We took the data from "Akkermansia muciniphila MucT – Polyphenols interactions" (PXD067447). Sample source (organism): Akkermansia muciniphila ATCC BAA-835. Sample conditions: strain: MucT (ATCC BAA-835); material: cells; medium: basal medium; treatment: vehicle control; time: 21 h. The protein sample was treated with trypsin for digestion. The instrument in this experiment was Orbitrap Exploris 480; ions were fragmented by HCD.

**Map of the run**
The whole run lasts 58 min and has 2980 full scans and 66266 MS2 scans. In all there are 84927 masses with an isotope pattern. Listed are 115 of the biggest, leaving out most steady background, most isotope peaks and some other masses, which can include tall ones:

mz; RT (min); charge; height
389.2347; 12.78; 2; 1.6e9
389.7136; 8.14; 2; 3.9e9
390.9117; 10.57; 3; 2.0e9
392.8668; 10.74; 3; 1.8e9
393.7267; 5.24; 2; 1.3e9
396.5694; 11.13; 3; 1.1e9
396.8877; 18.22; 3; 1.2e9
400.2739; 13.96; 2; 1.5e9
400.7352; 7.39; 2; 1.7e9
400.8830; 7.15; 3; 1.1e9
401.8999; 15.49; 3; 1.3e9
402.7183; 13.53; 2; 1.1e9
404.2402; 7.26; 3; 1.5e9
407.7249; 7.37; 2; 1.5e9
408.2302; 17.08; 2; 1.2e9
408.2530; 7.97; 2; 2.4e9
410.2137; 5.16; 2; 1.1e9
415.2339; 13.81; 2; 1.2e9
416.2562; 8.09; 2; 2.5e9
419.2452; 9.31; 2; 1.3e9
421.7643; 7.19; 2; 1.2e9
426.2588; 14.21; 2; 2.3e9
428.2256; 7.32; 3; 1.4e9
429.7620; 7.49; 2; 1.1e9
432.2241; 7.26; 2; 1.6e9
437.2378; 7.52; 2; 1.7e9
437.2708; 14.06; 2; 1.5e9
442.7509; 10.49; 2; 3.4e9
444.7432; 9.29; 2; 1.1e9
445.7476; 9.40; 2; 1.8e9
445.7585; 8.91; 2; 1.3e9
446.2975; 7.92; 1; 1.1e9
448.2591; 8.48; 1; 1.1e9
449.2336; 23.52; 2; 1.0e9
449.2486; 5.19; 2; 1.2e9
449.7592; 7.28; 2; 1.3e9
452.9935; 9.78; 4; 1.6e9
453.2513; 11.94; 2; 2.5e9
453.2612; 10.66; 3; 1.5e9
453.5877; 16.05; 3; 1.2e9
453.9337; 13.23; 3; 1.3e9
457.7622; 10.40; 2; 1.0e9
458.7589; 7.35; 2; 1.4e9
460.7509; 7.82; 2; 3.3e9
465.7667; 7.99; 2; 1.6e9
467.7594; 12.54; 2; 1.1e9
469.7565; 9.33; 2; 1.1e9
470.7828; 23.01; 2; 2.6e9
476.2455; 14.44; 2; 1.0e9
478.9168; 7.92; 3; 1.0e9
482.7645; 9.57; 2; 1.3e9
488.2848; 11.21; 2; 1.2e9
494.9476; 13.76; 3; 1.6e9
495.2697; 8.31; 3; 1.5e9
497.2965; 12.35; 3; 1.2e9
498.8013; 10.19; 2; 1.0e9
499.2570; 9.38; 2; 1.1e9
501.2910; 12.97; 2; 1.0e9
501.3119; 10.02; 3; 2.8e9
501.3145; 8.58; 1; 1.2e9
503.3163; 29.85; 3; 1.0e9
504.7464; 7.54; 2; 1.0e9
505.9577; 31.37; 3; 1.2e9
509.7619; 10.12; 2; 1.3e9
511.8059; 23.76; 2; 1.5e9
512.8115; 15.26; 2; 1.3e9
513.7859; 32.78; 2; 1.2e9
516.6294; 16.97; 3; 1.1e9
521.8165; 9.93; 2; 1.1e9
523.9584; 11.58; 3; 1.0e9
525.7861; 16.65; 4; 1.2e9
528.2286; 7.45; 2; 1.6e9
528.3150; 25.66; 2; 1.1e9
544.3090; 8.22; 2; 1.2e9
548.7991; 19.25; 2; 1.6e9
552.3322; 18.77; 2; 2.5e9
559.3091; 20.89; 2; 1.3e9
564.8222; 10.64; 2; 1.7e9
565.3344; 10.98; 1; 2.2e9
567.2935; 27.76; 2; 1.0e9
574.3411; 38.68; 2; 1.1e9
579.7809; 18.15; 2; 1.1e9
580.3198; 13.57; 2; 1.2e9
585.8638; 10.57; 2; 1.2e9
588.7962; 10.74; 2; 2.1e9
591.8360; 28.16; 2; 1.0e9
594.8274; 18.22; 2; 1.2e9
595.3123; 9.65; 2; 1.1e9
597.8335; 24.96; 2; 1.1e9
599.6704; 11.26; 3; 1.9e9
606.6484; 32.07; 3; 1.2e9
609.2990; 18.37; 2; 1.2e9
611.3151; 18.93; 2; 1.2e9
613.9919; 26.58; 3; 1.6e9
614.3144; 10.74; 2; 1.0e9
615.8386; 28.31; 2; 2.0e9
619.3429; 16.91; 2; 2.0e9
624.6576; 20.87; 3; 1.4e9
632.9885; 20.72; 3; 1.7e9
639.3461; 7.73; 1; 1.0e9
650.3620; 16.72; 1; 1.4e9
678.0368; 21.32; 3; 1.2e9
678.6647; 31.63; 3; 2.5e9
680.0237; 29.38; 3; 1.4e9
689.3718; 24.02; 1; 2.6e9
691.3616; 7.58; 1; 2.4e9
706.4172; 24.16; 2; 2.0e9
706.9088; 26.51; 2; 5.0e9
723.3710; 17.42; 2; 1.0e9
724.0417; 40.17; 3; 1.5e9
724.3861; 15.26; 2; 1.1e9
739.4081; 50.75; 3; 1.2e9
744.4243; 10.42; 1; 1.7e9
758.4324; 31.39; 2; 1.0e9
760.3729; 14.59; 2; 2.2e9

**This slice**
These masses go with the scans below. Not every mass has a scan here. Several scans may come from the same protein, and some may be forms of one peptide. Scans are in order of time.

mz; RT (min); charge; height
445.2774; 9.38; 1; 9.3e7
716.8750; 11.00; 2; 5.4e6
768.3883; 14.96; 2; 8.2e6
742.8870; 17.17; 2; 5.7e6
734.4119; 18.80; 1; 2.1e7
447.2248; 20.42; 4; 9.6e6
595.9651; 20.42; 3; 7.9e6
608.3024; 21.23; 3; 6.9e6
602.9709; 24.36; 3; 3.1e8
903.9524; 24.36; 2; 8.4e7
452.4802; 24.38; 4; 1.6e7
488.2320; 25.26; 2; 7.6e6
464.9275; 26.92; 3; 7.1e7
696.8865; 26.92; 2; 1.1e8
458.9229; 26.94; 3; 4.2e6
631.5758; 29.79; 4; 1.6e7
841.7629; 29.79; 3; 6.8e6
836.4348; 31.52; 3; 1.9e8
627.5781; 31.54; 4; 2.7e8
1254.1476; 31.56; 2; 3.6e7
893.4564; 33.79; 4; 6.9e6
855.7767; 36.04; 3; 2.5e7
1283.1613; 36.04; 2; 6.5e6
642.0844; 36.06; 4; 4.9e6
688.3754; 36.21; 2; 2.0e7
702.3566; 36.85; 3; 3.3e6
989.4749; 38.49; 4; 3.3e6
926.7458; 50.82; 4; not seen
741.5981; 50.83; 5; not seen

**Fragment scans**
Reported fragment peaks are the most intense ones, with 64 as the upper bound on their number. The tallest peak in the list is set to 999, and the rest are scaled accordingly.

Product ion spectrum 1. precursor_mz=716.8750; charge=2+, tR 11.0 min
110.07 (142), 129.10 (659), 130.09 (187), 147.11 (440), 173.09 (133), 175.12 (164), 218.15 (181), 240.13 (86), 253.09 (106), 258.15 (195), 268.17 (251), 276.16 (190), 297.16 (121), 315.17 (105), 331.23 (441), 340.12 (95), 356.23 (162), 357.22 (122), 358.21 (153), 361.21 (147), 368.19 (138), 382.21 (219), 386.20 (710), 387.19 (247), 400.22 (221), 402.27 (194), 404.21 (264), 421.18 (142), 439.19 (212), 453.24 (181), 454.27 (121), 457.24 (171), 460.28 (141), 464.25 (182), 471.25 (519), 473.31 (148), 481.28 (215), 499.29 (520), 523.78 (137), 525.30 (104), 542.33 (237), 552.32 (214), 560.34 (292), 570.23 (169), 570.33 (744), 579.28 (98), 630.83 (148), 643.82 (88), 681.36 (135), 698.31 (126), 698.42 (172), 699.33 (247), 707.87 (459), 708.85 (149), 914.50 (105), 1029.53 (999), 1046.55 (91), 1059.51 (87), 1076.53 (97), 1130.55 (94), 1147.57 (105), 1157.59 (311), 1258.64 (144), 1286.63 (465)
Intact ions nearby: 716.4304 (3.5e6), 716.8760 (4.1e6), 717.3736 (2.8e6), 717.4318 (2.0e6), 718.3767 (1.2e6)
Peak annotations:
ion	m/z
b10	1029.53
y3-H2O	386.20
y1-H2O	129.10
b12	1286.63
prec-H2O++	707.87
y1	147.11
b11	1157.59
y3	404.21
b3-H2O	268.17
y3-NH3	387.19
y2-H2O	258.15
y2	276.16
y1-NH3	130.09
y11++	630.83
a12	1258.64
y12++	681.36
b2	173.09
b4	357.22
b9	914.50
y10	1147.57
y9	1076.53
y10-NH3	1130.55
b12++	643.82
y9-NH3	1059.51
First choice: ATLALRNSSDQEK
Probability correct: 0.99
Source protein: Enterotoxin (Amuc_0216, B2UMB0)

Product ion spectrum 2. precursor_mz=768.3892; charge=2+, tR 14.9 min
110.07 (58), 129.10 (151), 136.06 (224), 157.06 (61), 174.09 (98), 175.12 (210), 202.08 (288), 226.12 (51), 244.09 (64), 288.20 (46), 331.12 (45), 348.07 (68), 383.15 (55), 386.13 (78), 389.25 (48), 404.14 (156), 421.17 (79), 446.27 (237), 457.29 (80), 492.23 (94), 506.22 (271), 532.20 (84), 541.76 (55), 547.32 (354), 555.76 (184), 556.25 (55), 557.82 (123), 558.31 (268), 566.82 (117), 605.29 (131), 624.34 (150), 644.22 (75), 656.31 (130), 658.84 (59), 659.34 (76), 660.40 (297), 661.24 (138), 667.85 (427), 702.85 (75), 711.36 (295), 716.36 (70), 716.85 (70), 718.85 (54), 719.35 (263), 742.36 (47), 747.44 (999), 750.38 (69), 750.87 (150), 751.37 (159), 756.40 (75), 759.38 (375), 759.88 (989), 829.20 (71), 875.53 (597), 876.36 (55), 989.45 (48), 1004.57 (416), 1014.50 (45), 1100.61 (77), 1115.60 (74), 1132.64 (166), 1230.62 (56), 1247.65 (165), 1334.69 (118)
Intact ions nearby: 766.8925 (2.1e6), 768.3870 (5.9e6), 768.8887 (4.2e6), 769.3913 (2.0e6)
Peak annotations:
ion	m/z
y7	747.44
prec-NH3++	759.88
y8	875.53
y12++	667.85
y9	1004.57
prec-H2O++	759.38
y5	547.32
y6	660.40
y13++	711.36
b2	202.08
y10-NH3++	558.31
y4	446.27
y1	175.12
y10	1132.64
y11	1247.65
b4	404.14
y11++	624.34
b6	661.24
y10-H2O++	557.82
y12	1334.69
y10++	566.82
a2	174.09
b5	532.20
b4-H2O	386.13
y12-NH3++	659.34
b6-NH3	644.22
y13-NH3++	702.85
y10-NH3	1115.60
int. DQ	244.09
y12-H2O++	658.84
b9	989.45
y3	389.25
y2	288.20
int. SDQ	331.12
First choice: NSSDQEKSLTGTLR
Probability correct: 0.99
Source protein: Enterotoxin (Amuc_0216, B2UMB0)

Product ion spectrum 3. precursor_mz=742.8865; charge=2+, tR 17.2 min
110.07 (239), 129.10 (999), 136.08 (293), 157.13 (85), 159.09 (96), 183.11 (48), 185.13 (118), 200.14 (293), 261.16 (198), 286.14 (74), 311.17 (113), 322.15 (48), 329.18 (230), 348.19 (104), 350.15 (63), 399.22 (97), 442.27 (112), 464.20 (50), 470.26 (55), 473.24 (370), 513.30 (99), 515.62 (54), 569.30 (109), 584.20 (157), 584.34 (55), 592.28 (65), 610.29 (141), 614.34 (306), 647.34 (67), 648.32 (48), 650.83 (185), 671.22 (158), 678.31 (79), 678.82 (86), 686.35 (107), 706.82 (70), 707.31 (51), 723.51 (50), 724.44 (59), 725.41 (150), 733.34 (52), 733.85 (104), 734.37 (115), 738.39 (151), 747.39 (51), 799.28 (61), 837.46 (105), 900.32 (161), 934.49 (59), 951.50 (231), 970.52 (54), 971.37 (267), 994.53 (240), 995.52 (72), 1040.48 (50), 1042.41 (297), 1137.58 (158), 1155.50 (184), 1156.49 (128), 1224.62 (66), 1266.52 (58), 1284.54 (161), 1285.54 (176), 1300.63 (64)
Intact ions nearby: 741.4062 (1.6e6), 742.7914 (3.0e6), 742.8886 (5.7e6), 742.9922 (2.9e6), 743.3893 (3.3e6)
Peak annotations:
ion	m/z
y1-H2O	129.10
y4	473.24
imm Y	136.08
b8-H2O	994.53
imm H	110.07
y8	951.50
y2	261.16
y10++	650.83
y9	1137.58
y6	738.39
y5	610.29
b2	185.13
prec-NH3++	734.37
y9++	569.30
y11++	686.35
y7	837.46
b3	348.19
imm W	159.09
a2	157.13
b8-NH3	995.52
b10	1224.62
y5-H2O	592.28
y10	1300.63
y8-NH3	934.49
b6	747.39
int. YWN	464.20
b5	648.32
First choice: LAYWNVKHPDNK
Probability correct: 0.99
Source protein: Enterotoxin (Amuc_0216, B2UMB0)

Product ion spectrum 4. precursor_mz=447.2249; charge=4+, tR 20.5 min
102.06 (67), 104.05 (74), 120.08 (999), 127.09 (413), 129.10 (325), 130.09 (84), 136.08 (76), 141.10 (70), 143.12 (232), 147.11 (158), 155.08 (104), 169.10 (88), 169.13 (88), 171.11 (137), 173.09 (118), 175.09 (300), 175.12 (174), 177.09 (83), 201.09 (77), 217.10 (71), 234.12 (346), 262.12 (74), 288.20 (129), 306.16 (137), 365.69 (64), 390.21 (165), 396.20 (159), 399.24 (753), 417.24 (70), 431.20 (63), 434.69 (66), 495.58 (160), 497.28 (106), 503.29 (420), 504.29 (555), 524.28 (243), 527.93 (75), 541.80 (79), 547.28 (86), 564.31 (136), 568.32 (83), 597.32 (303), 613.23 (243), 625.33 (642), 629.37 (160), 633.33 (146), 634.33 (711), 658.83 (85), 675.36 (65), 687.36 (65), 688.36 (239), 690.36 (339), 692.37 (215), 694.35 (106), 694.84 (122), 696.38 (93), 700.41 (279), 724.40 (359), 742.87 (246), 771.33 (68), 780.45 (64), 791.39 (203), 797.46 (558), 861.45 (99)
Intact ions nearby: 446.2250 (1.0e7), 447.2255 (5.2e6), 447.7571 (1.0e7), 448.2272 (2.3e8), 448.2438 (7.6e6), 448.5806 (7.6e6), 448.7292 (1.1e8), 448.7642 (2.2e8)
Peak annotations:
ion	m/z
imm F	120.08
y1-H2O	129.10
y13++	742.87
y13+++	495.58
y14++++	396.20
y1	147.11
y12++	694.35
y11++	658.83
y1-NH3	130.09
y9++	541.80
y14+++	527.93
imm M	104.05
imm E	102.06
First choice: FGPPACMPRDPENVKK
Probability correct: 0.90
Source protein: Enterotoxin (Amuc_0216, B2UMB0)

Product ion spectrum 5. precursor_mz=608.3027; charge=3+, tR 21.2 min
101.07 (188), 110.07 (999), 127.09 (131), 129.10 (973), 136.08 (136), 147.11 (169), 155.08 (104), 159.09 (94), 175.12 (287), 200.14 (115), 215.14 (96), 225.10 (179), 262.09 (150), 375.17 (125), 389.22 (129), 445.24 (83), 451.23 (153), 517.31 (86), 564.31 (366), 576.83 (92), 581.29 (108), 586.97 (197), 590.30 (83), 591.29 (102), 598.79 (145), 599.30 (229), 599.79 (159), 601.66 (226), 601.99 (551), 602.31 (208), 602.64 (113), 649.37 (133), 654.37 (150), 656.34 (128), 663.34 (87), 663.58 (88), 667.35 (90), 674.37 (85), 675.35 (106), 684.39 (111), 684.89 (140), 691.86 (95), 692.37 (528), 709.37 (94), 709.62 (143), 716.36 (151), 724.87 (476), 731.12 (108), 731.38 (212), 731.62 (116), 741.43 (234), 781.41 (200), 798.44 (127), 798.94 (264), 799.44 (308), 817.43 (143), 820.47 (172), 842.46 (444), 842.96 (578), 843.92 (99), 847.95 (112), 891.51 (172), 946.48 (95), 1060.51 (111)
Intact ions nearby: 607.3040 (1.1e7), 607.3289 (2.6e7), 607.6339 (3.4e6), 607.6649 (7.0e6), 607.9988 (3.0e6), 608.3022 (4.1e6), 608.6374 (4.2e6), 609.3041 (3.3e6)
Peak annotations:
ion	m/z
imm H	110.07
y5	692.37
y11++	724.87
y4	564.31
y1	175.12
y12++	781.41
prec-CH4SO+++	586.97
imm Q	101.07
y7	891.51
y6	820.47
y3	451.23
b2	262.09
imm Y	136.08
int. QLF	389.22
y10++	656.34
b3	375.17
y5-NH3	675.35
int. KQLF	517.31
y5-H2O	674.37
First choice: M(+15.99)NIHEYQAKQLFER
Probability correct: 0.99
Source protein: Succinate--CoA ligase [ADP-forming] subunit beta (sucC, B2UMH5)

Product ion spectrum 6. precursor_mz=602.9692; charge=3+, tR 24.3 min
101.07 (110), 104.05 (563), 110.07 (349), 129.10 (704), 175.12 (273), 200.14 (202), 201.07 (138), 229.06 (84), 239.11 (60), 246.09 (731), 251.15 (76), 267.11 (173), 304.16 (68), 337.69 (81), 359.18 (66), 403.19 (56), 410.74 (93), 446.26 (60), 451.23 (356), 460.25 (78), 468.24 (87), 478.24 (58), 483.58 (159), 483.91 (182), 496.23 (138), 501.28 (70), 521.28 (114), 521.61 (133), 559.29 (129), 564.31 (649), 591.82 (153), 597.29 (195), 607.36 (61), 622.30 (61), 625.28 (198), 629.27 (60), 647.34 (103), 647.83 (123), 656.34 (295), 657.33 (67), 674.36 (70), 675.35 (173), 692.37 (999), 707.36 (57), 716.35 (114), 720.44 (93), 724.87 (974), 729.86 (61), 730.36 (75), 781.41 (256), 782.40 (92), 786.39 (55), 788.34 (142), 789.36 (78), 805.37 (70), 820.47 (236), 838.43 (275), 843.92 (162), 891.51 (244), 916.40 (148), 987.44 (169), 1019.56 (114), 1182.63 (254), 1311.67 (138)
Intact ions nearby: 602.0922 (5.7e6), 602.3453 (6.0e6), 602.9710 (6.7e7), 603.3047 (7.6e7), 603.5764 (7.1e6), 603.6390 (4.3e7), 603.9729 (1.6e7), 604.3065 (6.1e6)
Relative to scan 5, the neutral mass is about 16.00 Da lighter. Shared peaks include scan 5's y3, y4, y5, y6, y7, y10++, y11++ and y12++. Shifted by that mass: that scan's b2 to 246.09, b3 to 359.18.
Peak annotations:
ion	m/z
y5	692.37
y11++	724.87
b2	246.09
y4	564.31
imm M	104.05
y3	451.23
imm H	110.07
y10++	656.34
y13++	838.43
y1	175.12
y12++	781.41
y9	1182.63
y7	891.51
y6	820.47
int. AK	200.14
b5	625.28
prec-NH3+++	597.29
y11+++ isotope	483.91
y5-NH3	675.35
int. HE	267.11
b8	987.44
y11+++	483.58
y9++	591.82
b7	916.40
b6	788.34
b4	496.23
y10	1311.67
y12+++ isotope	521.61
y13+++	559.29
y10-NH3++	647.83
y12+++	521.28
y11-NH3++	716.35
y8	1019.56
imm Q	101.07
y10-H2O++	647.34
y6++	410.74
a4	468.24
b2-NH3	229.06
y5-H2O++	337.69
int. IH	251.15
y8-H2O++	501.28
y5-H2O	674.36
y2	304.16
b3	359.18
b10++	622.30
int. HE-CO	239.11
y7++	446.26
First choice: MNIHEYQAKQLFER
Probability correct: 0.99
Source protein: Succinate--CoA ligase [ADP-forming] subunit beta (sucC, B2UMH5)

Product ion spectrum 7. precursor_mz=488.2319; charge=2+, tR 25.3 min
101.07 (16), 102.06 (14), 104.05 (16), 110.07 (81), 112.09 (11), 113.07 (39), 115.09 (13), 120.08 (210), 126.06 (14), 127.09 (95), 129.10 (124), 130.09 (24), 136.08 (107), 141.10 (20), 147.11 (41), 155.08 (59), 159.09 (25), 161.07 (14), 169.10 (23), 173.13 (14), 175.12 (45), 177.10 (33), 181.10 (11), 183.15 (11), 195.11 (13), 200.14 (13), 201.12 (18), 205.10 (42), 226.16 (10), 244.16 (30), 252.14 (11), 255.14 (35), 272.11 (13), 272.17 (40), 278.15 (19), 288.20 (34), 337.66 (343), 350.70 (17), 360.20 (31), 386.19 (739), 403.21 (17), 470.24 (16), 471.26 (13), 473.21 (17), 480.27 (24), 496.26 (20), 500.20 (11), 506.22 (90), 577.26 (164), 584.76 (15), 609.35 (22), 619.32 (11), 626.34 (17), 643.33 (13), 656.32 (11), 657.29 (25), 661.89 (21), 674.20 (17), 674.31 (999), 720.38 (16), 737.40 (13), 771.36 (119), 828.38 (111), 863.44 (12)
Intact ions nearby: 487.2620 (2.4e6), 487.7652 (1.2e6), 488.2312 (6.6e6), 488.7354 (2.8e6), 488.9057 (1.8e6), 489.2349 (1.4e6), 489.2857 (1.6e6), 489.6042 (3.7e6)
Peak annotations:
ion	m/z
y6	674.31
y7++	386.19
y6++	337.66
imm F	120.08
y5	577.26
y7	771.36
y8	828.38
int. GP-CO	127.09
y4	506.22
int. GP	155.08
y1	175.12
b2	205.10
y2	272.17
y2-NH3	255.14
a2	177.10
y6-NH3	657.29
int. PA	169.10
int. PA-CO	141.10
y3	403.21
b5	470.24
imm M	104.05
int. PP	195.11
int. PAC	272.11
imm R-NH3	112.09
int. GPP	252.14
int. PPACM	500.20
First choice: FGPPACMPR
Probability correct: 0.99
Source protein: Enterotoxin (Amuc_0216, B2UMB0)

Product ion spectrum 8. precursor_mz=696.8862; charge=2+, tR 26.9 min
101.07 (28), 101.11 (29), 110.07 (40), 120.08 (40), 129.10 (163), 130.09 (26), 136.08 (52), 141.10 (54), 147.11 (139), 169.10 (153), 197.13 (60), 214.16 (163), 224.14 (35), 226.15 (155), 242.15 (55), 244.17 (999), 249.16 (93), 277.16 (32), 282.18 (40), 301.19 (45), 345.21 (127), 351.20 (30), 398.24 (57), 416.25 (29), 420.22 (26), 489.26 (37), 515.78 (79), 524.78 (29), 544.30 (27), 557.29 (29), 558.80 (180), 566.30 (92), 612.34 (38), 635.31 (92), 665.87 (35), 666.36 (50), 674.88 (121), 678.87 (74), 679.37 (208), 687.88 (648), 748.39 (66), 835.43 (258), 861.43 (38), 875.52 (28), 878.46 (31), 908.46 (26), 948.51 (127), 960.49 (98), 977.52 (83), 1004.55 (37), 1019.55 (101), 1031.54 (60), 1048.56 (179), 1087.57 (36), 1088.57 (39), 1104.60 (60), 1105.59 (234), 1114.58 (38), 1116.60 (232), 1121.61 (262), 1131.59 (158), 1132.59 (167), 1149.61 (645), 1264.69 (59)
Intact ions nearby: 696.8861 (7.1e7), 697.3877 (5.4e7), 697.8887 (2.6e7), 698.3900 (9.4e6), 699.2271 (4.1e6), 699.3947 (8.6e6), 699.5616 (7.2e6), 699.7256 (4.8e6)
Peak annotations:
ion	m/z
y2	244.17
prec-H2O++	687.88
b10	1149.61
a10	1121.61
b9	1048.56
b10-NH3	1132.59
y1-H2O	129.10
a2	214.16
b10-H2O	1131.59
y2-H2O	226.15
y1	147.11
y3	345.21
b8-NH3	960.49
b10-H2O++	566.30
b8	977.52
b9-H2O++	515.78
b9-NH3	1031.54
y11	1264.69
y4-H2O	398.24
b2	242.15
imm F	120.08
b7-NH3	861.43
b8++	489.26
y9	1004.55
b2-H2O	224.14
b7	878.46
y7-H2O++	351.20
y4	416.25
imm K	101.11
b9++	524.78
y8	875.52
a1	101.07
y1-NH3	130.09
First choice: QLFERFGVATPK
Probability correct: 0.99
Source protein: Succinate--CoA ligase [ADP-forming] subunit beta (sucC, B2UMH5)
Probably co-isolated: IYPAISLSQSGTR [z=2] - b2 277.16, y4 420.22, y6 635.31, y8 835.43, y9 948.51, y10 1019.55, y11 1116.60

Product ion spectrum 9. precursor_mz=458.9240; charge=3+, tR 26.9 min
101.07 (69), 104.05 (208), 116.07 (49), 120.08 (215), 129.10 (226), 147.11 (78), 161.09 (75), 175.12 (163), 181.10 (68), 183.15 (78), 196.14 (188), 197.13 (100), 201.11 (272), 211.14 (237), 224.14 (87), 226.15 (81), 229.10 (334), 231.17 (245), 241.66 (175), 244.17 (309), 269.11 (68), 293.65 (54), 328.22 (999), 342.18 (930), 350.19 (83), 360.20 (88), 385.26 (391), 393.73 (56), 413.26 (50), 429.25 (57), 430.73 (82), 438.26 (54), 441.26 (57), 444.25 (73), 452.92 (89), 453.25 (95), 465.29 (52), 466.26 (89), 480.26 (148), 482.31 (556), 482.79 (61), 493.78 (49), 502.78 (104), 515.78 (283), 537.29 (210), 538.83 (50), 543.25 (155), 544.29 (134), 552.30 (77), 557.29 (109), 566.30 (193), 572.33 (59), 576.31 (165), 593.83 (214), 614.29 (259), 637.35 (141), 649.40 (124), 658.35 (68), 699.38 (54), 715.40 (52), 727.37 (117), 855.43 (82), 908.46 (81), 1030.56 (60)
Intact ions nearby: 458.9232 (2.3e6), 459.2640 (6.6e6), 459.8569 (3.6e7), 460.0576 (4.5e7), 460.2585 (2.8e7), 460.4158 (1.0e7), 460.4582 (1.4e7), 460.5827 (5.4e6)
Peak annotations: -
First choice: no confident match

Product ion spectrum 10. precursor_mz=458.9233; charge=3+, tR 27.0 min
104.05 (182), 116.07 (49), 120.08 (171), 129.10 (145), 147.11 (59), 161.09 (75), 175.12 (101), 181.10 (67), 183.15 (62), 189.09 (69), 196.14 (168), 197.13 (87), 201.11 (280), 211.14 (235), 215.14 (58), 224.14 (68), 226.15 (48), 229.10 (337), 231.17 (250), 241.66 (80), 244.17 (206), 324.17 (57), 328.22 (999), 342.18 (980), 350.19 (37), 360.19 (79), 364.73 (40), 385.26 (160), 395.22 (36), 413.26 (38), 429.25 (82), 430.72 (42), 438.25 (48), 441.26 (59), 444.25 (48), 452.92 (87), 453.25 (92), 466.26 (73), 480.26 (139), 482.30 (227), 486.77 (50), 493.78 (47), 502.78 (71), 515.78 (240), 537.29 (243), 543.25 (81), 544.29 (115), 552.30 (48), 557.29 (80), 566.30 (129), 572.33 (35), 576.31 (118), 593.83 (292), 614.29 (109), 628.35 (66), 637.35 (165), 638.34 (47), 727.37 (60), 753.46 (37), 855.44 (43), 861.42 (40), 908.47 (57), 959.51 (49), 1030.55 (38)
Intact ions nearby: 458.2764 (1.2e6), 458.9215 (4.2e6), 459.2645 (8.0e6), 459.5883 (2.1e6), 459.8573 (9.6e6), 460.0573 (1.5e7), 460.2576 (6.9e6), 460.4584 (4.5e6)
Peak annotations: -
First choice: not identified

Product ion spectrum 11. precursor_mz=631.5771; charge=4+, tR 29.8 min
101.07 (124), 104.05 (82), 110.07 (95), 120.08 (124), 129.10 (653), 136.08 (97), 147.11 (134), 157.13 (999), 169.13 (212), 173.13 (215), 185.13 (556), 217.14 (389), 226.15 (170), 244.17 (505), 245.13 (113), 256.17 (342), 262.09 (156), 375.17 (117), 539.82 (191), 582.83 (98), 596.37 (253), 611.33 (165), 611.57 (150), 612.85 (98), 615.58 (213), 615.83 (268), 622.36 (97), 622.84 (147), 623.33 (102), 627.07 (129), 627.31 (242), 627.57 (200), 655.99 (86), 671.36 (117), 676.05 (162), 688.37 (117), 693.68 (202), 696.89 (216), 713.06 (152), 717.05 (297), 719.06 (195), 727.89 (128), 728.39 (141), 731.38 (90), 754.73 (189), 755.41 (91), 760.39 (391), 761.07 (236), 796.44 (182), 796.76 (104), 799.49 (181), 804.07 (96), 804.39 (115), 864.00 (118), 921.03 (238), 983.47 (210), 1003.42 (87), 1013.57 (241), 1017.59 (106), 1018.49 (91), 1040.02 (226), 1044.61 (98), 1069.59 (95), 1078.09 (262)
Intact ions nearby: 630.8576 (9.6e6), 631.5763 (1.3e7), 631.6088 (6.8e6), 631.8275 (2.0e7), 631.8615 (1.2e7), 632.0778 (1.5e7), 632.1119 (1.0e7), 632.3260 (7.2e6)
Peak annotations:
ion	m/z
y1-H2O	129.10
y2	244.17
y18+++	717.05
prec-CH4SO++++ isotope	615.83
prec-NH3++++	627.31
y12++	696.89
prec-CH4SO++++	615.58
y19+++	754.73
y14++	796.44
y2-H2O	226.15
b2	262.09
y1	147.11
prec-H2O++++	627.07
imm F	120.08
imm Q	101.07
b3	375.17
y17+++	671.36
y12-NH3++	688.37
imm Y	136.08
imm H	110.07
b8	1003.42
imm M	104.05
First choice: M(+15.99)NIHEYQAKQLFERFGVATPK
Probability correct: 0.90
Source protein: Succinate--CoA ligase [ADP-forming] subunit beta (sucC, B2UMH5)

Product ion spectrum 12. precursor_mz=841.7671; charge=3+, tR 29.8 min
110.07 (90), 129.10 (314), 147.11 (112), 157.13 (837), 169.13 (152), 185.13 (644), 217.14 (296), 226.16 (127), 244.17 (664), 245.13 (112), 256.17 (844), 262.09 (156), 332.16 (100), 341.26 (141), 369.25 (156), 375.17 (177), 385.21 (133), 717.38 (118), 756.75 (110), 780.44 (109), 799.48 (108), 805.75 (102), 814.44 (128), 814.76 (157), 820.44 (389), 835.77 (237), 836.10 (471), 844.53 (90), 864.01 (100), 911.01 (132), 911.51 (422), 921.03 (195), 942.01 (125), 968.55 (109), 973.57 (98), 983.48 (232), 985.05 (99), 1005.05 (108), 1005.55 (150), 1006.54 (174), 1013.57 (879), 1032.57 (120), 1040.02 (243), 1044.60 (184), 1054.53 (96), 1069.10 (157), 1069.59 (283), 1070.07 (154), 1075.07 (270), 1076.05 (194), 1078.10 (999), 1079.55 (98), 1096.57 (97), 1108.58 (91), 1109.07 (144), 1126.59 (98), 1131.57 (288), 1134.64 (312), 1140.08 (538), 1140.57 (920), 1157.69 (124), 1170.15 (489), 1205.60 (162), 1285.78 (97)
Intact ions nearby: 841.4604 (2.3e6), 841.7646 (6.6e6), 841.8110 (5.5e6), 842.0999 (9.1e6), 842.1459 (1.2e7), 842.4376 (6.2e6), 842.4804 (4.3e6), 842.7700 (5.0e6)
Same neutral mass as scan 11, at another charge and at about the same time. Shared peaks include that scan's b2, b3, y1 and y2.
Peak annotations:
ion	m/z
b19++	1140.57
y2	244.17
prec-NH3+++	836.10
prec-CH4SO+++	820.44
y1-H2O	129.10
b19-H2O++	1131.57
y18++	1075.07
b3	375.17
y17++	1006.54
b2	262.09
y2-H2O	226.16
y16++	942.01
y1	147.11
b17++	1054.53
imm H	110.07
First choice: M(+15.99)NIHEYQAKQLFERFGVATPK
Probability correct: 0.90
Source protein: Succinate--CoA ligase [ADP-forming] subunit beta (sucC, B2UMH5)
Probably co-isolated: AIAIEGQNEAQIKIAESAAKLQVK [z=3] - b2 185.13, b3 256.17, b4 369.25, y8 844.53, y9 973.57, y10 1044.60, y11 1157.69, y12 1285.78

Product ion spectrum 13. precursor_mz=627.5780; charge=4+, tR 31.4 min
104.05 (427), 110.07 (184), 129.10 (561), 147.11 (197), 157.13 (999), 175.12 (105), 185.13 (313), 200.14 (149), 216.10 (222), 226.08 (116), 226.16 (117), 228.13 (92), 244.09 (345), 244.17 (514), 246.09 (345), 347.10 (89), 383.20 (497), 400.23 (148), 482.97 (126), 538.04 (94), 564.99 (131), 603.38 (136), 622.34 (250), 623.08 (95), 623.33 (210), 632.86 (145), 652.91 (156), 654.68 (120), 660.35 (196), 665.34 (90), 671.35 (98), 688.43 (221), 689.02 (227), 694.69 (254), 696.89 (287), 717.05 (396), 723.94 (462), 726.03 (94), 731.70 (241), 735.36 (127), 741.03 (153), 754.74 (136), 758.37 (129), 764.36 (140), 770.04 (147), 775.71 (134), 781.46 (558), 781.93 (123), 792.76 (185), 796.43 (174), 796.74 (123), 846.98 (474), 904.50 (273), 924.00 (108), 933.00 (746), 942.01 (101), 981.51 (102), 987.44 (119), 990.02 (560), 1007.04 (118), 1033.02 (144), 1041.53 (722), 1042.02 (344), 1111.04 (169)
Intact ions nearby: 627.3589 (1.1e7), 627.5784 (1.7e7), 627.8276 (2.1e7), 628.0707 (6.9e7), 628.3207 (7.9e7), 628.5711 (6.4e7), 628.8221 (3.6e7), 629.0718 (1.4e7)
Compared with scan 11, this peptide measures about 16.00 Da lighter. Shared peaks include that scan's y1, y2, y12++, y17+++, y18+++ and y19+++. Moved by the same mass: that scan's b2 to 246.09, b8 to 987.44.
Peak annotations:
ion	m/z
y16-H2O++	933.00
y1-H2O	129.10
y2	244.17
imm M	104.05
y18+++	717.05
b2	246.09
y12++	696.89
prec-NH3++++	623.33
y1	147.11
y20+++	792.76
imm H	110.07
y11++	632.86
y19+++	754.74
b8	987.44
y2-H2O	226.16
y16++	942.01
y17+++	671.35
prec-H2O++++	623.08
y18++++	538.04
int. GVA	228.13
First choice: MNIHEYQAKQLFERFGVATPK
Probability correct: 0.99
Source protein: Succinate--CoA ligase [ADP-forming] subunit beta (sucC, B2UMH5)

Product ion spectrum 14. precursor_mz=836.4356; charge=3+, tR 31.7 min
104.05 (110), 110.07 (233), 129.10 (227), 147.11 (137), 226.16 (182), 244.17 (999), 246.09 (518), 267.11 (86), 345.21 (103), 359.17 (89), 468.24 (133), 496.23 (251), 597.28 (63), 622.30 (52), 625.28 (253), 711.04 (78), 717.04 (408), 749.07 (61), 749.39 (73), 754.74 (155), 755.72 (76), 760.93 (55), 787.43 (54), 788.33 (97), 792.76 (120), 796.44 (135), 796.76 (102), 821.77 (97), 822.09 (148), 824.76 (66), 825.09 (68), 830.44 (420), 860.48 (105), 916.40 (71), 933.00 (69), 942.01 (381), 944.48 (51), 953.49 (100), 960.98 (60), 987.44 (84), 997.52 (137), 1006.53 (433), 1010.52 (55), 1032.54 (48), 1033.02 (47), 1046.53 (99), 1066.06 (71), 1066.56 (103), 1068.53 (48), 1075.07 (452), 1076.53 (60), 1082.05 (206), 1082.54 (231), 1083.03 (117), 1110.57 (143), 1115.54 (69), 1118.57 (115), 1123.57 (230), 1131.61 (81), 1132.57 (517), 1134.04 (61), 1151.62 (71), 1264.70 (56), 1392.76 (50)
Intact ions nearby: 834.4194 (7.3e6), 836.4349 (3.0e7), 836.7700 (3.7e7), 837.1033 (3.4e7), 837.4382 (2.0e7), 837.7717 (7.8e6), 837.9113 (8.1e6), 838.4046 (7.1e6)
Same neutral mass as scan 13, at another charge and at about the same time. Recurring here: that scan's b2, b8, y1, y2, y16++, y18+++, y19+++ and y20+++.
Peak annotations:
ion	m/z
y2	244.17
b2	246.09
b19++	1132.57
y18++	1075.07
y17++	1006.53
prec-H2O+++	830.44
y18+++	717.04
y16++	942.01
b5	625.28
b4	496.23
imm H	110.07
b19-H2O++	1123.57
y1-H2O	129.10
b18++	1082.05
y2-H2O	226.16
y19+++	754.74
y17-H2O++	997.52
y1	147.11
y14++	796.44
a4	468.24
y20+++	792.76
imm M	104.05
y15++	860.48
y3	345.21
y18-NH3++	1066.56
b17++	1046.53
b6	788.33
b3	359.17
int. HE	267.11
b8	987.44
y19++	1131.61
y10	1151.62
b7	916.40
y18-H2O++	1066.06
y16-H2O++	933.00
b9	1115.54
a5	597.28
y11	1264.70
y13++	760.93
b10++	622.30
y12	1392.76
First choice: MNIHEYQAKQLFERFGVATPK
Probability correct: 0.99
Source protein: Succinate--CoA ligase [ADP-forming] subunit beta (sucC, B2UMH5)

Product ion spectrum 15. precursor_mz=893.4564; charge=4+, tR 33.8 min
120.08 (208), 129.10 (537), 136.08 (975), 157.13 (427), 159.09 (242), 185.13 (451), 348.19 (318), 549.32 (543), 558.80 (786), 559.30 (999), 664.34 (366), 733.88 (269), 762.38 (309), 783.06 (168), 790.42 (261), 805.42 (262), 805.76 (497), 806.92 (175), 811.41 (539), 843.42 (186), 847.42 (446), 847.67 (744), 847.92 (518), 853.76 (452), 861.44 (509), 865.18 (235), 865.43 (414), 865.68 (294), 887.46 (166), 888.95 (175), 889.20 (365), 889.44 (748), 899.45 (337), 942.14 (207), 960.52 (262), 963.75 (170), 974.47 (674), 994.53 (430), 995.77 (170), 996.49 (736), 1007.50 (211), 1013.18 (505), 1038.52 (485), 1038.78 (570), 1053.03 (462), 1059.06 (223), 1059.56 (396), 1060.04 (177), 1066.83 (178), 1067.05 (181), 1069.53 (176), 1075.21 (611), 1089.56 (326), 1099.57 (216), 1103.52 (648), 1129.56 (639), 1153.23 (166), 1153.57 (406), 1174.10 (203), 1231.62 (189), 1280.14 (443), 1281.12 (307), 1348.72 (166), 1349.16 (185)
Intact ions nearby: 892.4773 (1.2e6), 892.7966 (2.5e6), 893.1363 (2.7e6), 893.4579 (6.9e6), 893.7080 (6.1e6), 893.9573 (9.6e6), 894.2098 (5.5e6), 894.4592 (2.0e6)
Peak annotations:
ion	m/z
imm Y	136.08
prec-NH3++++ isotope	889.44
y28++++ isotope	847.67
y17++	996.49
y8	974.47
y9	1103.52
y28+++	1129.56
y27+++	1075.21
y5	549.32
y7	811.41
y28++++ 2nd isotope	847.92
y26+++	1013.18
y18++	1053.03
y22+++	853.76
b2	185.13
y28++++	847.42
y22++	1280.14
b8-H2O	994.53
a2	157.13
y29++++ isotope	865.43
y29+++ isotope	1153.57
y6	664.34
prec-NH3++++	889.20
y23+++	899.45
b3	348.19
y29++++ 2nd isotope	865.68
b12++	733.88
b13++	790.42
imm W	159.09
y29++++	865.18
imm F	120.08
y24+++	942.14
y20++	1174.10
y10	1231.62
prec-H2O++++	888.95
y20+++	783.06
y29+++	1153.23
First choice: LAYWNVKHPDNKIGNFQLSNKEYFDAFVGR
Probability correct: 0.99
Source protein: Enterotoxin (Amuc_0216, B2UMB0)

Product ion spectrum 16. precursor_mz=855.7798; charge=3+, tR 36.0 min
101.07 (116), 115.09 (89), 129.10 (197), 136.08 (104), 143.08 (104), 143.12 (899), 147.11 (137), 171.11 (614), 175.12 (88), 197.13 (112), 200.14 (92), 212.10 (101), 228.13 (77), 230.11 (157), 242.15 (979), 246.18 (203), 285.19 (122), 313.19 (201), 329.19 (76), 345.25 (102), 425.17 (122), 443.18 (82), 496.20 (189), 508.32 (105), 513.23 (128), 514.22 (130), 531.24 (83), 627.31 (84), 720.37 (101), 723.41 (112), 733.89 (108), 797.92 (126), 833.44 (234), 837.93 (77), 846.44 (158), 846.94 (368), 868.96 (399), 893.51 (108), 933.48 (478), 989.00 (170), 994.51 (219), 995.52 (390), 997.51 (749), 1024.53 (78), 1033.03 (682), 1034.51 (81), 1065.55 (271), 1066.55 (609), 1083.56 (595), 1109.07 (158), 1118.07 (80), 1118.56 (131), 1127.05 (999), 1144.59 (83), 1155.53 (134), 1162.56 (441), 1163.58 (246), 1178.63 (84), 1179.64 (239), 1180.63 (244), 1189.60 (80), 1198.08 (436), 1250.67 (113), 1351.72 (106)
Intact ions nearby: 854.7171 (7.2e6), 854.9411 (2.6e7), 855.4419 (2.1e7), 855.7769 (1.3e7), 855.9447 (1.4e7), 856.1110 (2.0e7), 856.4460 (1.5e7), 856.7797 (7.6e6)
Peak annotations:
ion	m/z
b3	242.15
a2	143.12
y18++	997.51
y19++	1033.03
b2	171.11
y20++	1083.56
y17++	933.48
y16++	868.96
y15++	833.44
y2	246.18
b4	313.19
y1-H2O	129.10
y18-NH3++	989.00
y1	147.11
y21-NH3++	1118.56
y14++	797.92
a4	285.19
imm Q	101.07
y6	723.41
y13++	733.89
y8	893.51
y4	508.32
int. AA	143.08
imm Y	136.08
y3	345.25
int. AA-CO	115.09
y21-H2O++	1118.07
y23-NH3++	1189.60
y19-NH3++	1024.53
First choice: GIAASTAQEAAQTARNMGLSQYVVK
Probability correct: 0.99
Source protein: Succinate--CoA ligase [ADP-forming] subunit beta (sucC, B2UMH5)
Probably co-isolated: QTETAIAFGATGIGLCR [z=2] - y1 175.12, b2 230.11, b5 531.24, y10 994.51, y11 1065.55, y12 1178.63

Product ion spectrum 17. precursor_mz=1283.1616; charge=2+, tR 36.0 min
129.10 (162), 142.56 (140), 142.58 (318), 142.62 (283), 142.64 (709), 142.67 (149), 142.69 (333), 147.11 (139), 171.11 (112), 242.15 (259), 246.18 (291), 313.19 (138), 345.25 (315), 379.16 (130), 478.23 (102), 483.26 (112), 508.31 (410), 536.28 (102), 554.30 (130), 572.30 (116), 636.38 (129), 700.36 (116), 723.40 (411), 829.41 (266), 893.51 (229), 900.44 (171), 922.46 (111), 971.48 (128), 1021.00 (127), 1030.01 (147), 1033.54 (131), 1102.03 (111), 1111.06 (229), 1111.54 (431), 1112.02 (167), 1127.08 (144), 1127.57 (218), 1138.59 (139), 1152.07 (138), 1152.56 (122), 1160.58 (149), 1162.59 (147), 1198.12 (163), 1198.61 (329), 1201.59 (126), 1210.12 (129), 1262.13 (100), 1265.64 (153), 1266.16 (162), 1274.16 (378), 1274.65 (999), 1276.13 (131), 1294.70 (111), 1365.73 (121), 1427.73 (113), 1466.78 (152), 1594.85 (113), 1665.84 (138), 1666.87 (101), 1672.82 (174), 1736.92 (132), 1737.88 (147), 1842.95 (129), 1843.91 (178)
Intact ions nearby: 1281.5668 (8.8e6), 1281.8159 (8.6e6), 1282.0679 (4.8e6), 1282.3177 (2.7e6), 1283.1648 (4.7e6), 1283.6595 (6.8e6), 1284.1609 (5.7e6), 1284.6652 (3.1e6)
Same neutral mass as scan 16, at another charge and at about the same time. Recurring here: that scan's b3, b4, y1, y2, y3, y4, y6 and y8.
Peak annotations:
ion	m/z
prec-NH3++	1274.65
y6	723.40
y4	508.31
prec-H2O++	1274.16
y3	345.25
y2	246.18
b9	829.41
b3	242.15
b22++	1111.06
y8	893.51
b17	1672.82
b10	900.44
y23++	1198.12
y1-H2O	129.10
y13	1466.78
b23++	1160.58
y22++	1162.59
y21++	1127.08
y1	147.11
y10	1138.59
b4	313.19
b23-NH3++	1152.07
y16	1736.92
b7-H2O	554.30
int. SQY	379.16
b24++	1210.12
y5	636.38
b19	1842.95
b11	971.48
b21-NH3++	1021.00
b24-NH3++	1201.59
y12	1365.73
b7	572.30
b8	700.36
b15	1427.73
y14	1594.85
b6-H2O	483.26
b2	171.11
y11	1294.70
b22-H2O++	1102.03
int. SQYV	478.23
First choice: GIAASTAQEAAQTARNMGLSQYVVK
Probability correct: 0.99
Source protein: Succinate--CoA ligase [ADP-forming] subunit beta (sucC, B2UMH5)

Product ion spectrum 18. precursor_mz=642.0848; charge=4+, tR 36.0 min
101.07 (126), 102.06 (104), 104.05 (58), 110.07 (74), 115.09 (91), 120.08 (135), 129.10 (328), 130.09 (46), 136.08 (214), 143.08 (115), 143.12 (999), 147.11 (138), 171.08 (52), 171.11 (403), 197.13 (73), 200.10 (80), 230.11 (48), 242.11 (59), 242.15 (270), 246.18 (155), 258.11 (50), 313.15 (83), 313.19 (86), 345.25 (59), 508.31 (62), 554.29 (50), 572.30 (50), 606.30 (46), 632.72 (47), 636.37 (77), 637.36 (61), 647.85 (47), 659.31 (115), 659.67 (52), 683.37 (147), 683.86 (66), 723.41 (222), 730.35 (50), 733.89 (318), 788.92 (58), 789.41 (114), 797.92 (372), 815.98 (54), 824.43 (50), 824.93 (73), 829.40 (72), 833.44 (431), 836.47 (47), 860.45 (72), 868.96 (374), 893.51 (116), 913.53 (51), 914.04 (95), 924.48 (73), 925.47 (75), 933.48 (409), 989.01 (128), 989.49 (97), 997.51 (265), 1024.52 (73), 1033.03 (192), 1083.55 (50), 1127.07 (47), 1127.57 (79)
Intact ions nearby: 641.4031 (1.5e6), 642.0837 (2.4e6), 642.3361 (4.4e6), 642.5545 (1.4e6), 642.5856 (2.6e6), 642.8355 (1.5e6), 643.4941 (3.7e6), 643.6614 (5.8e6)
The same neutral mass as scan 17, at another charge and at about the same time. Shared peaks include scan 17's y1, y2, y3, y4, y5, y6, y8 and y21++.
Peak annotations:
ion	m/z
a2	143.12
y15++	833.44
y17++	933.48
b2	171.11
y16++	868.96
y14++	797.92
y1-H2O	129.10
y13++	733.89
b3	242.15
y18++	997.51
y6	723.41
imm Y	136.08
y19++	1033.03
y2	246.18
y12++	683.37
y1	147.11
y18-NH3++	989.01
imm Q	101.07
y8	893.51
int. AA	143.08
y14-NH3++	789.41
imm E	102.06
int. AA-CO	115.09
b4	313.19
int. AQ	200.10
y21++ isotope	1127.57
y5	636.37
y17-H2O++	924.48
y19-NH3++	1024.52
y15-NH3++	824.93
b9	829.40
y16-NH3++	860.45
y4	508.31
y3	345.25
imm M	104.05
y14-H2O++	788.92
y20++	1083.55
b7	572.30
int. QE	258.11
y15-H2O++	824.43
b7-H2O	554.29
int. QT	230.11
y11++	647.85
y21++	1127.07
y1-NH3	130.09
First choice: GIAASTAQEAAQTARNMGLSQYVVK
Probability correct: 0.99
Source protein: Succinate--CoA ligase [ADP-forming] subunit beta (sucC, B2UMH5)

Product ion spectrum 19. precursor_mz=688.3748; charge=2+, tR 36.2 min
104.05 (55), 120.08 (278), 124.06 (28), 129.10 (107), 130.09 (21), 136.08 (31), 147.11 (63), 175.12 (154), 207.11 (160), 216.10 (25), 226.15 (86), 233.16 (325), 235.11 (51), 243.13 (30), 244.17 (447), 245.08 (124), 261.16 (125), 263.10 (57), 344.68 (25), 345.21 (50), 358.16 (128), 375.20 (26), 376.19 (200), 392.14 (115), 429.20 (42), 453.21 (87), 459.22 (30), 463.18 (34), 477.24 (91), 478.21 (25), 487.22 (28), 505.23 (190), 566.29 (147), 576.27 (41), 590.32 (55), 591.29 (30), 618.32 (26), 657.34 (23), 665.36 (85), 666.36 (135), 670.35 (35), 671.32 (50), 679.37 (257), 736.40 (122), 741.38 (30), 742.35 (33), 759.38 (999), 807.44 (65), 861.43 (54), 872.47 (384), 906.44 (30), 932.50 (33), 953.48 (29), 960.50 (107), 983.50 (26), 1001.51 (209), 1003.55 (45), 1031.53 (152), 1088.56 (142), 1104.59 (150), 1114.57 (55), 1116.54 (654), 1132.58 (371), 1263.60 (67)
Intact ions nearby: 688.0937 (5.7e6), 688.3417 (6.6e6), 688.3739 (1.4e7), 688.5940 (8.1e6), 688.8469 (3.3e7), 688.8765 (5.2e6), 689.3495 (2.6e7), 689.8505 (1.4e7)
Relative to scan 8, this peptide measures about 17.02 Da lighter. Recurring here: that scan's y1, y2 and y3. Shifted by that mass: that scan's b7 to 861.43, b8 to 960.50, b9 to 1031.53, b10 to 1132.58.
Peak annotations:
ion	m/z
y2	244.17
b10	1132.58
imm F	120.08
prec-H2O++	679.37
b2-H2O	207.11
b9	1031.53
a10	1104.59
y1-H2O	129.10
b8	960.50
y2-H2O	226.15
y1	147.11
b10-H2O	1114.57
b7	861.43
y3	345.21
a8	932.50
b5	657.34
y1-NH3	130.09
First choice: (-17.03)-QLFERFGVATPK
Probability correct: 0.99
Source protein: Succinate--CoA ligase [ADP-forming] subunit beta (sucC, B2UMH5)
Probably co-isolated: LFDEIAPLCAER [z=2] - y1 175.12, b2 261.16, y3 375.20, b3 376.19, y4 478.21, b4 505.23, y5 591.29, b5 618.32, y7 759.38, y8 872.47, y9 1001.51, y10 1116.54, y11 1263.60

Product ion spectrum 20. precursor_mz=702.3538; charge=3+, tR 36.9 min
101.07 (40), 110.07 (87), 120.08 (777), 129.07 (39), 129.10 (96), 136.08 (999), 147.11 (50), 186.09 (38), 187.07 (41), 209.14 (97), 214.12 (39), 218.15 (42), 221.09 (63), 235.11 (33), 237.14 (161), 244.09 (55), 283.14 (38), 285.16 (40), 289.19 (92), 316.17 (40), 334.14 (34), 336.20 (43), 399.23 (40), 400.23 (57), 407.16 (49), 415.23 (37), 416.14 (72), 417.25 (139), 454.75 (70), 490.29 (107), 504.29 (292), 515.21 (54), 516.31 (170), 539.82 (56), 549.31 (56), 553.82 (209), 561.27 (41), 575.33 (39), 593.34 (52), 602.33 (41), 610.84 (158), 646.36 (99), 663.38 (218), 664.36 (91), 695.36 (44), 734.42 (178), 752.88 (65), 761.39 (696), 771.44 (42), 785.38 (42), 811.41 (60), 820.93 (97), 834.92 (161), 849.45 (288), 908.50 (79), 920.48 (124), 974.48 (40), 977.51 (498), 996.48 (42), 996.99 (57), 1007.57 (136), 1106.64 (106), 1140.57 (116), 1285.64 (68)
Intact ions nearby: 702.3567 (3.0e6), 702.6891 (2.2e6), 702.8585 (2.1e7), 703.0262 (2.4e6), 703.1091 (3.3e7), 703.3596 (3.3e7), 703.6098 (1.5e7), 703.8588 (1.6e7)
Compared with scan 15, the neutral mass is about 1465.76 Da lighter. The peaks in common include that scan's y5, y7, y8 and y17++.
Peak annotations:
ion	m/z
imm Y	136.08
imm F	120.08
y7	811.41
y17++ isotope	996.99
y5	549.31
y17++	996.48
imm Q	101.07
y8	974.48
b3	285.16
int. FDA	334.14
First choice: IGNFQLSNKEYFDAFVGR
Probability correct: 0.90
Source protein: Enterotoxin (Amuc_0216, B2UMB0)

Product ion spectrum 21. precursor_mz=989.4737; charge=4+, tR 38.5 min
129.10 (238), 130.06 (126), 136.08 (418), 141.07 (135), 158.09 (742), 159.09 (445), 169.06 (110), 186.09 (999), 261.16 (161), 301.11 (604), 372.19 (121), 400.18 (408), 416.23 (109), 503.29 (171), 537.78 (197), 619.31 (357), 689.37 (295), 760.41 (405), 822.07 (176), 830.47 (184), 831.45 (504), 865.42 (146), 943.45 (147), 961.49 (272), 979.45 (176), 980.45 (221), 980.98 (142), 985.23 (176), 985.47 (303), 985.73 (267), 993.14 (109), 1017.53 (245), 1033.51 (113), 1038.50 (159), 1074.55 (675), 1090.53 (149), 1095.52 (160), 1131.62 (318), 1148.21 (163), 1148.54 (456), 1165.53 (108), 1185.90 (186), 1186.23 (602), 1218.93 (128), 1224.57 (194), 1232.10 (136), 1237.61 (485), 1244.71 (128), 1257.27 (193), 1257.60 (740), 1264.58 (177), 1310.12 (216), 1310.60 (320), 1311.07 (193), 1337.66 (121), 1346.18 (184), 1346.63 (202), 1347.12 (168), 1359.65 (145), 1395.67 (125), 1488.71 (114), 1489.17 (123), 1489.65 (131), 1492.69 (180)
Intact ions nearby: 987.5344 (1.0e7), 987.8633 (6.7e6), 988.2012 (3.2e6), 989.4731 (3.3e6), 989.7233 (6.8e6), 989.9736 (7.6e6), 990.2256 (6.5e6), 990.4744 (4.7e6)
Peak annotations:
ion	m/z
b2	186.09
a2	158.09
y33+++ isotope	1257.60
y9	1074.55
b3	301.11
y31+++ isotope	1186.23
y7	831.45
y10	1237.61
y30+++ isotope	1148.54
imm W	159.09
imm Y	136.08
b4	400.18
y6	760.41
y10++	619.31
prec-NH3++++ isotope	985.47
y5	689.37
prec-NH3++++ 2nd isotope	985.73
y8	1017.53
y1-H2O	129.10
b24++	1310.12
y9++	537.78
y33+++	1257.27
y31+++	1185.90
b14	1492.69
b11	1264.58
b9	979.45
prec-NH3++++	985.23
y4	503.29
y30+++	1148.21
y2	261.16
y27+++	1038.50
y19++	1090.53
b25++	1359.65
y21++	1232.10
y32+++	1218.93
y25++	1395.67
a4	372.19
y26++	1488.71
y18++	1033.51
b2-NH3	169.06
y7++	416.23
b10	1165.53
First choice: NADVLDDVHWVGGNPWNKETNEGAVYGWAAWNKNK
Probability correct: 0.99
Source protein: Enterotoxin (Amuc_0216, B2UMB0)

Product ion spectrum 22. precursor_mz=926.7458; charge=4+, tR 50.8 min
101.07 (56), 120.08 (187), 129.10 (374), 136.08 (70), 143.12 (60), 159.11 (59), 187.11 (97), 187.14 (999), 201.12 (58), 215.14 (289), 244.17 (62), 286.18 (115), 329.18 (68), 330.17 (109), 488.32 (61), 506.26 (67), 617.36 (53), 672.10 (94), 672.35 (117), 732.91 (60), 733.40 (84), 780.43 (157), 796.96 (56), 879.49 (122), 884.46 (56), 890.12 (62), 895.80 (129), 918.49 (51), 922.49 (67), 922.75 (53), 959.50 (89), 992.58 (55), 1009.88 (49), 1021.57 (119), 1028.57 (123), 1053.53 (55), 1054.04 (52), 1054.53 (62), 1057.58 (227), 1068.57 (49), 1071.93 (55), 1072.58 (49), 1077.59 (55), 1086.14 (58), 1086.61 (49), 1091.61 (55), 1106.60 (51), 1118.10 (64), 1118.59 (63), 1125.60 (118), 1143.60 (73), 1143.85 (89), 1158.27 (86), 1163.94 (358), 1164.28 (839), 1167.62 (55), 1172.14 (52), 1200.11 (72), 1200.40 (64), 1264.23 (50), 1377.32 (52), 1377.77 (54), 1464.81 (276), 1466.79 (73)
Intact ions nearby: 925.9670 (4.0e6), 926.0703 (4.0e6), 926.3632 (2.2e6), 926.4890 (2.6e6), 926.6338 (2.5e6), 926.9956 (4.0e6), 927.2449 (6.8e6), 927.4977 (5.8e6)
Peak annotations:
ion	m/z
a2	187.14
y32+++ isotope	1164.28
y1-H2O	129.10
y32+++	1163.94
b2	215.14
y13	1464.81
y29+++	1057.58
imm F	120.08
y7	780.43
y28+++	1028.57
y8	879.49
y31+++	1125.60
b3	330.17
int. SV	187.11
y13++ isotope	733.40
imm Y	136.08
prec-NH3++++	922.49
y5	488.32
y13++	732.91
int. SV-CO	159.11
int. IS	201.12
y14++	796.96
y9	992.58
y6	617.36
prec-NH3++++ isotope	922.75
y30+++	1106.60
First choice: TLDGFSGSSVNIDKEISFTLKPFEVLVYEGGKVK
Probability correct: 0.90
Source protein: Enterotoxin (Amuc_0216, B2UMB0)

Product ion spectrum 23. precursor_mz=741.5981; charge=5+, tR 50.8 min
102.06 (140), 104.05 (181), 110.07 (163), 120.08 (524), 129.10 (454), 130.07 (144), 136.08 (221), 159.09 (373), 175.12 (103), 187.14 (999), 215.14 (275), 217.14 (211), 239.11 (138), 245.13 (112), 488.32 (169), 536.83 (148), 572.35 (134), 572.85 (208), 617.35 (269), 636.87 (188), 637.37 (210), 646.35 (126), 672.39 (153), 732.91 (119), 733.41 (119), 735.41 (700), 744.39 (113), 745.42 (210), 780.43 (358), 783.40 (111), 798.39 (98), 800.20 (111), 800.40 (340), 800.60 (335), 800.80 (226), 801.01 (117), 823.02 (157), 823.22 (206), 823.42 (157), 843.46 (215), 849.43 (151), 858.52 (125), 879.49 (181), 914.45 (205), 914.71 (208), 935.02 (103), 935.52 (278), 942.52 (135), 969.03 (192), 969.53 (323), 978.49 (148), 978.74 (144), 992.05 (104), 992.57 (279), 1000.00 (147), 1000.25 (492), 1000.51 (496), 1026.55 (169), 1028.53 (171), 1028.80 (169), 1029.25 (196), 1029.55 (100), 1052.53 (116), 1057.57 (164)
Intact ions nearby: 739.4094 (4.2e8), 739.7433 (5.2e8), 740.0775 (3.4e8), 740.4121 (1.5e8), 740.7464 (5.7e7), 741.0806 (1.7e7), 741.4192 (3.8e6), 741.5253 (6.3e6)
The same neutral mass as scan 22, at another charge and at about the same time. The peaks in common include that scan's b2, y5, y6, y7, y8, y9, y13++ and y29+++.
Peak annotations:
ion	m/z
a2	187.14
imm F	120.08
y1-H2O	129.10
y7	780.43
y17-NH3++ isotope	969.53
y9	992.57
b2	215.14
y6	617.35
imm Y	136.08
y17-NH3++	969.03
y8	879.49
y5	488.32
y29+++	1057.57
b16-H2O++	823.42
b19++	1000.00
imm E	102.06
y13++ isotope	733.41
y13++	732.91
First choice: TLDGFSGSSVNIDKEISFTLKPFEVLVYEGGKVK
Probability correct: 0.90
Source protein: Enterotoxin (Amuc_0216, B2UMB0)

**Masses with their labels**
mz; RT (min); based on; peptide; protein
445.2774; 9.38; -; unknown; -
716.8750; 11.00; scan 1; ATLALRNSSDQEK; Enterotoxin (B2UMB0)
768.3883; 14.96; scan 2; NSSDQEKSLTGTLR; Enterotoxin (B2UMB0)
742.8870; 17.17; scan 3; LAYWNVKHPDNK; Enterotoxin (B2UMB0)
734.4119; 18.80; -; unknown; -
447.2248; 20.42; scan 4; FGPPACMPRDPENVKK; Enterotoxin (B2UMB0)
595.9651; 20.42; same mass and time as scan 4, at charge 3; FGPPACMPRDPENVKK; Enterotoxin (B2UMB0)
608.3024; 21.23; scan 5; M(+15.99)NIHEYQAKQLFER; sucC
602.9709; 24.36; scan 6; MNIHEYQAKQLFER; sucC
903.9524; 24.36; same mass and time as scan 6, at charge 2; MNIHEYQAKQLFER; sucC
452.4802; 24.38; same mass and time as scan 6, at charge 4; MNIHEYQAKQLFER; sucC
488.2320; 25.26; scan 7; FGPPACMPR; Enterotoxin (B2UMB0)
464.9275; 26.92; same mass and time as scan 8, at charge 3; QLFERFGVATPK; sucC
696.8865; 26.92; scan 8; QLFERFGVATPK; sucC
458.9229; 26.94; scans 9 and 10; unknown; -
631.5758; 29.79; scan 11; M(+15.99)NIHEYQAKQLFERFGVATPK; sucC
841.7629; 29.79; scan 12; M(+15.99)NIHEYQAKQLFERFGVATPK; sucC
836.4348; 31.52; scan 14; MNIHEYQAKQLFERFGVATPK; sucC
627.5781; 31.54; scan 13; MNIHEYQAKQLFERFGVATPK; sucC
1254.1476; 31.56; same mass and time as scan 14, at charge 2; MNIHEYQAKQLFERFGVATPK; sucC
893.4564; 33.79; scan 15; LAYWNVKHPDNKIGNFQLSNKEYFDAFVGR; Enterotoxin (B2UMB0)
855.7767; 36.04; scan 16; GIAASTAQEAAQTARNMGLSQYVVK; sucC
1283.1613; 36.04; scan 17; GIAASTAQEAAQTARNMGLSQYVVK; sucC
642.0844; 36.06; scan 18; GIAASTAQEAAQTARNMGLSQYVVK; sucC
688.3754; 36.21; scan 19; (-17.03)-QLFERFGVATPK; sucC
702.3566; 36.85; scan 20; IGNFQLSNKEYFDAFVGR; Enterotoxin (B2UMB0)
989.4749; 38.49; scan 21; NADVLDDVHWVGGNPWNKETNEGAVYGWAAWNKNK; Enterotoxin (B2UMB0)
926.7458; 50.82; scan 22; TLDGFSGSSVNIDKEISFTLKPFEVLVYEGGKVK; Enterotoxin (B2UMB0)
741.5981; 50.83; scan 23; TLDGFSGSSVNIDKEISFTLKPFEVLVYEGGKVK; Enterotoxin (B2UMB0)

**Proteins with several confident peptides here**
- Scans 1, 2, 3, 4, 7, 15, 20, 21, 22 and 23: 9 peptides of Enterotoxin (Amuc_0216, B2UMB0). These scans cover residues 523-552, 676-691, 734-788 and 812-845 of its 845 residues.
- Scans 5, 6, 8, 11, 12, 13, 14, 16, 17, 18 and 19: 4 peptides of Succinate--CoA ligase [ADP-forming] subunit beta (sucC, B2UMH5). These scans cover residues 1-46 of its 393 residues.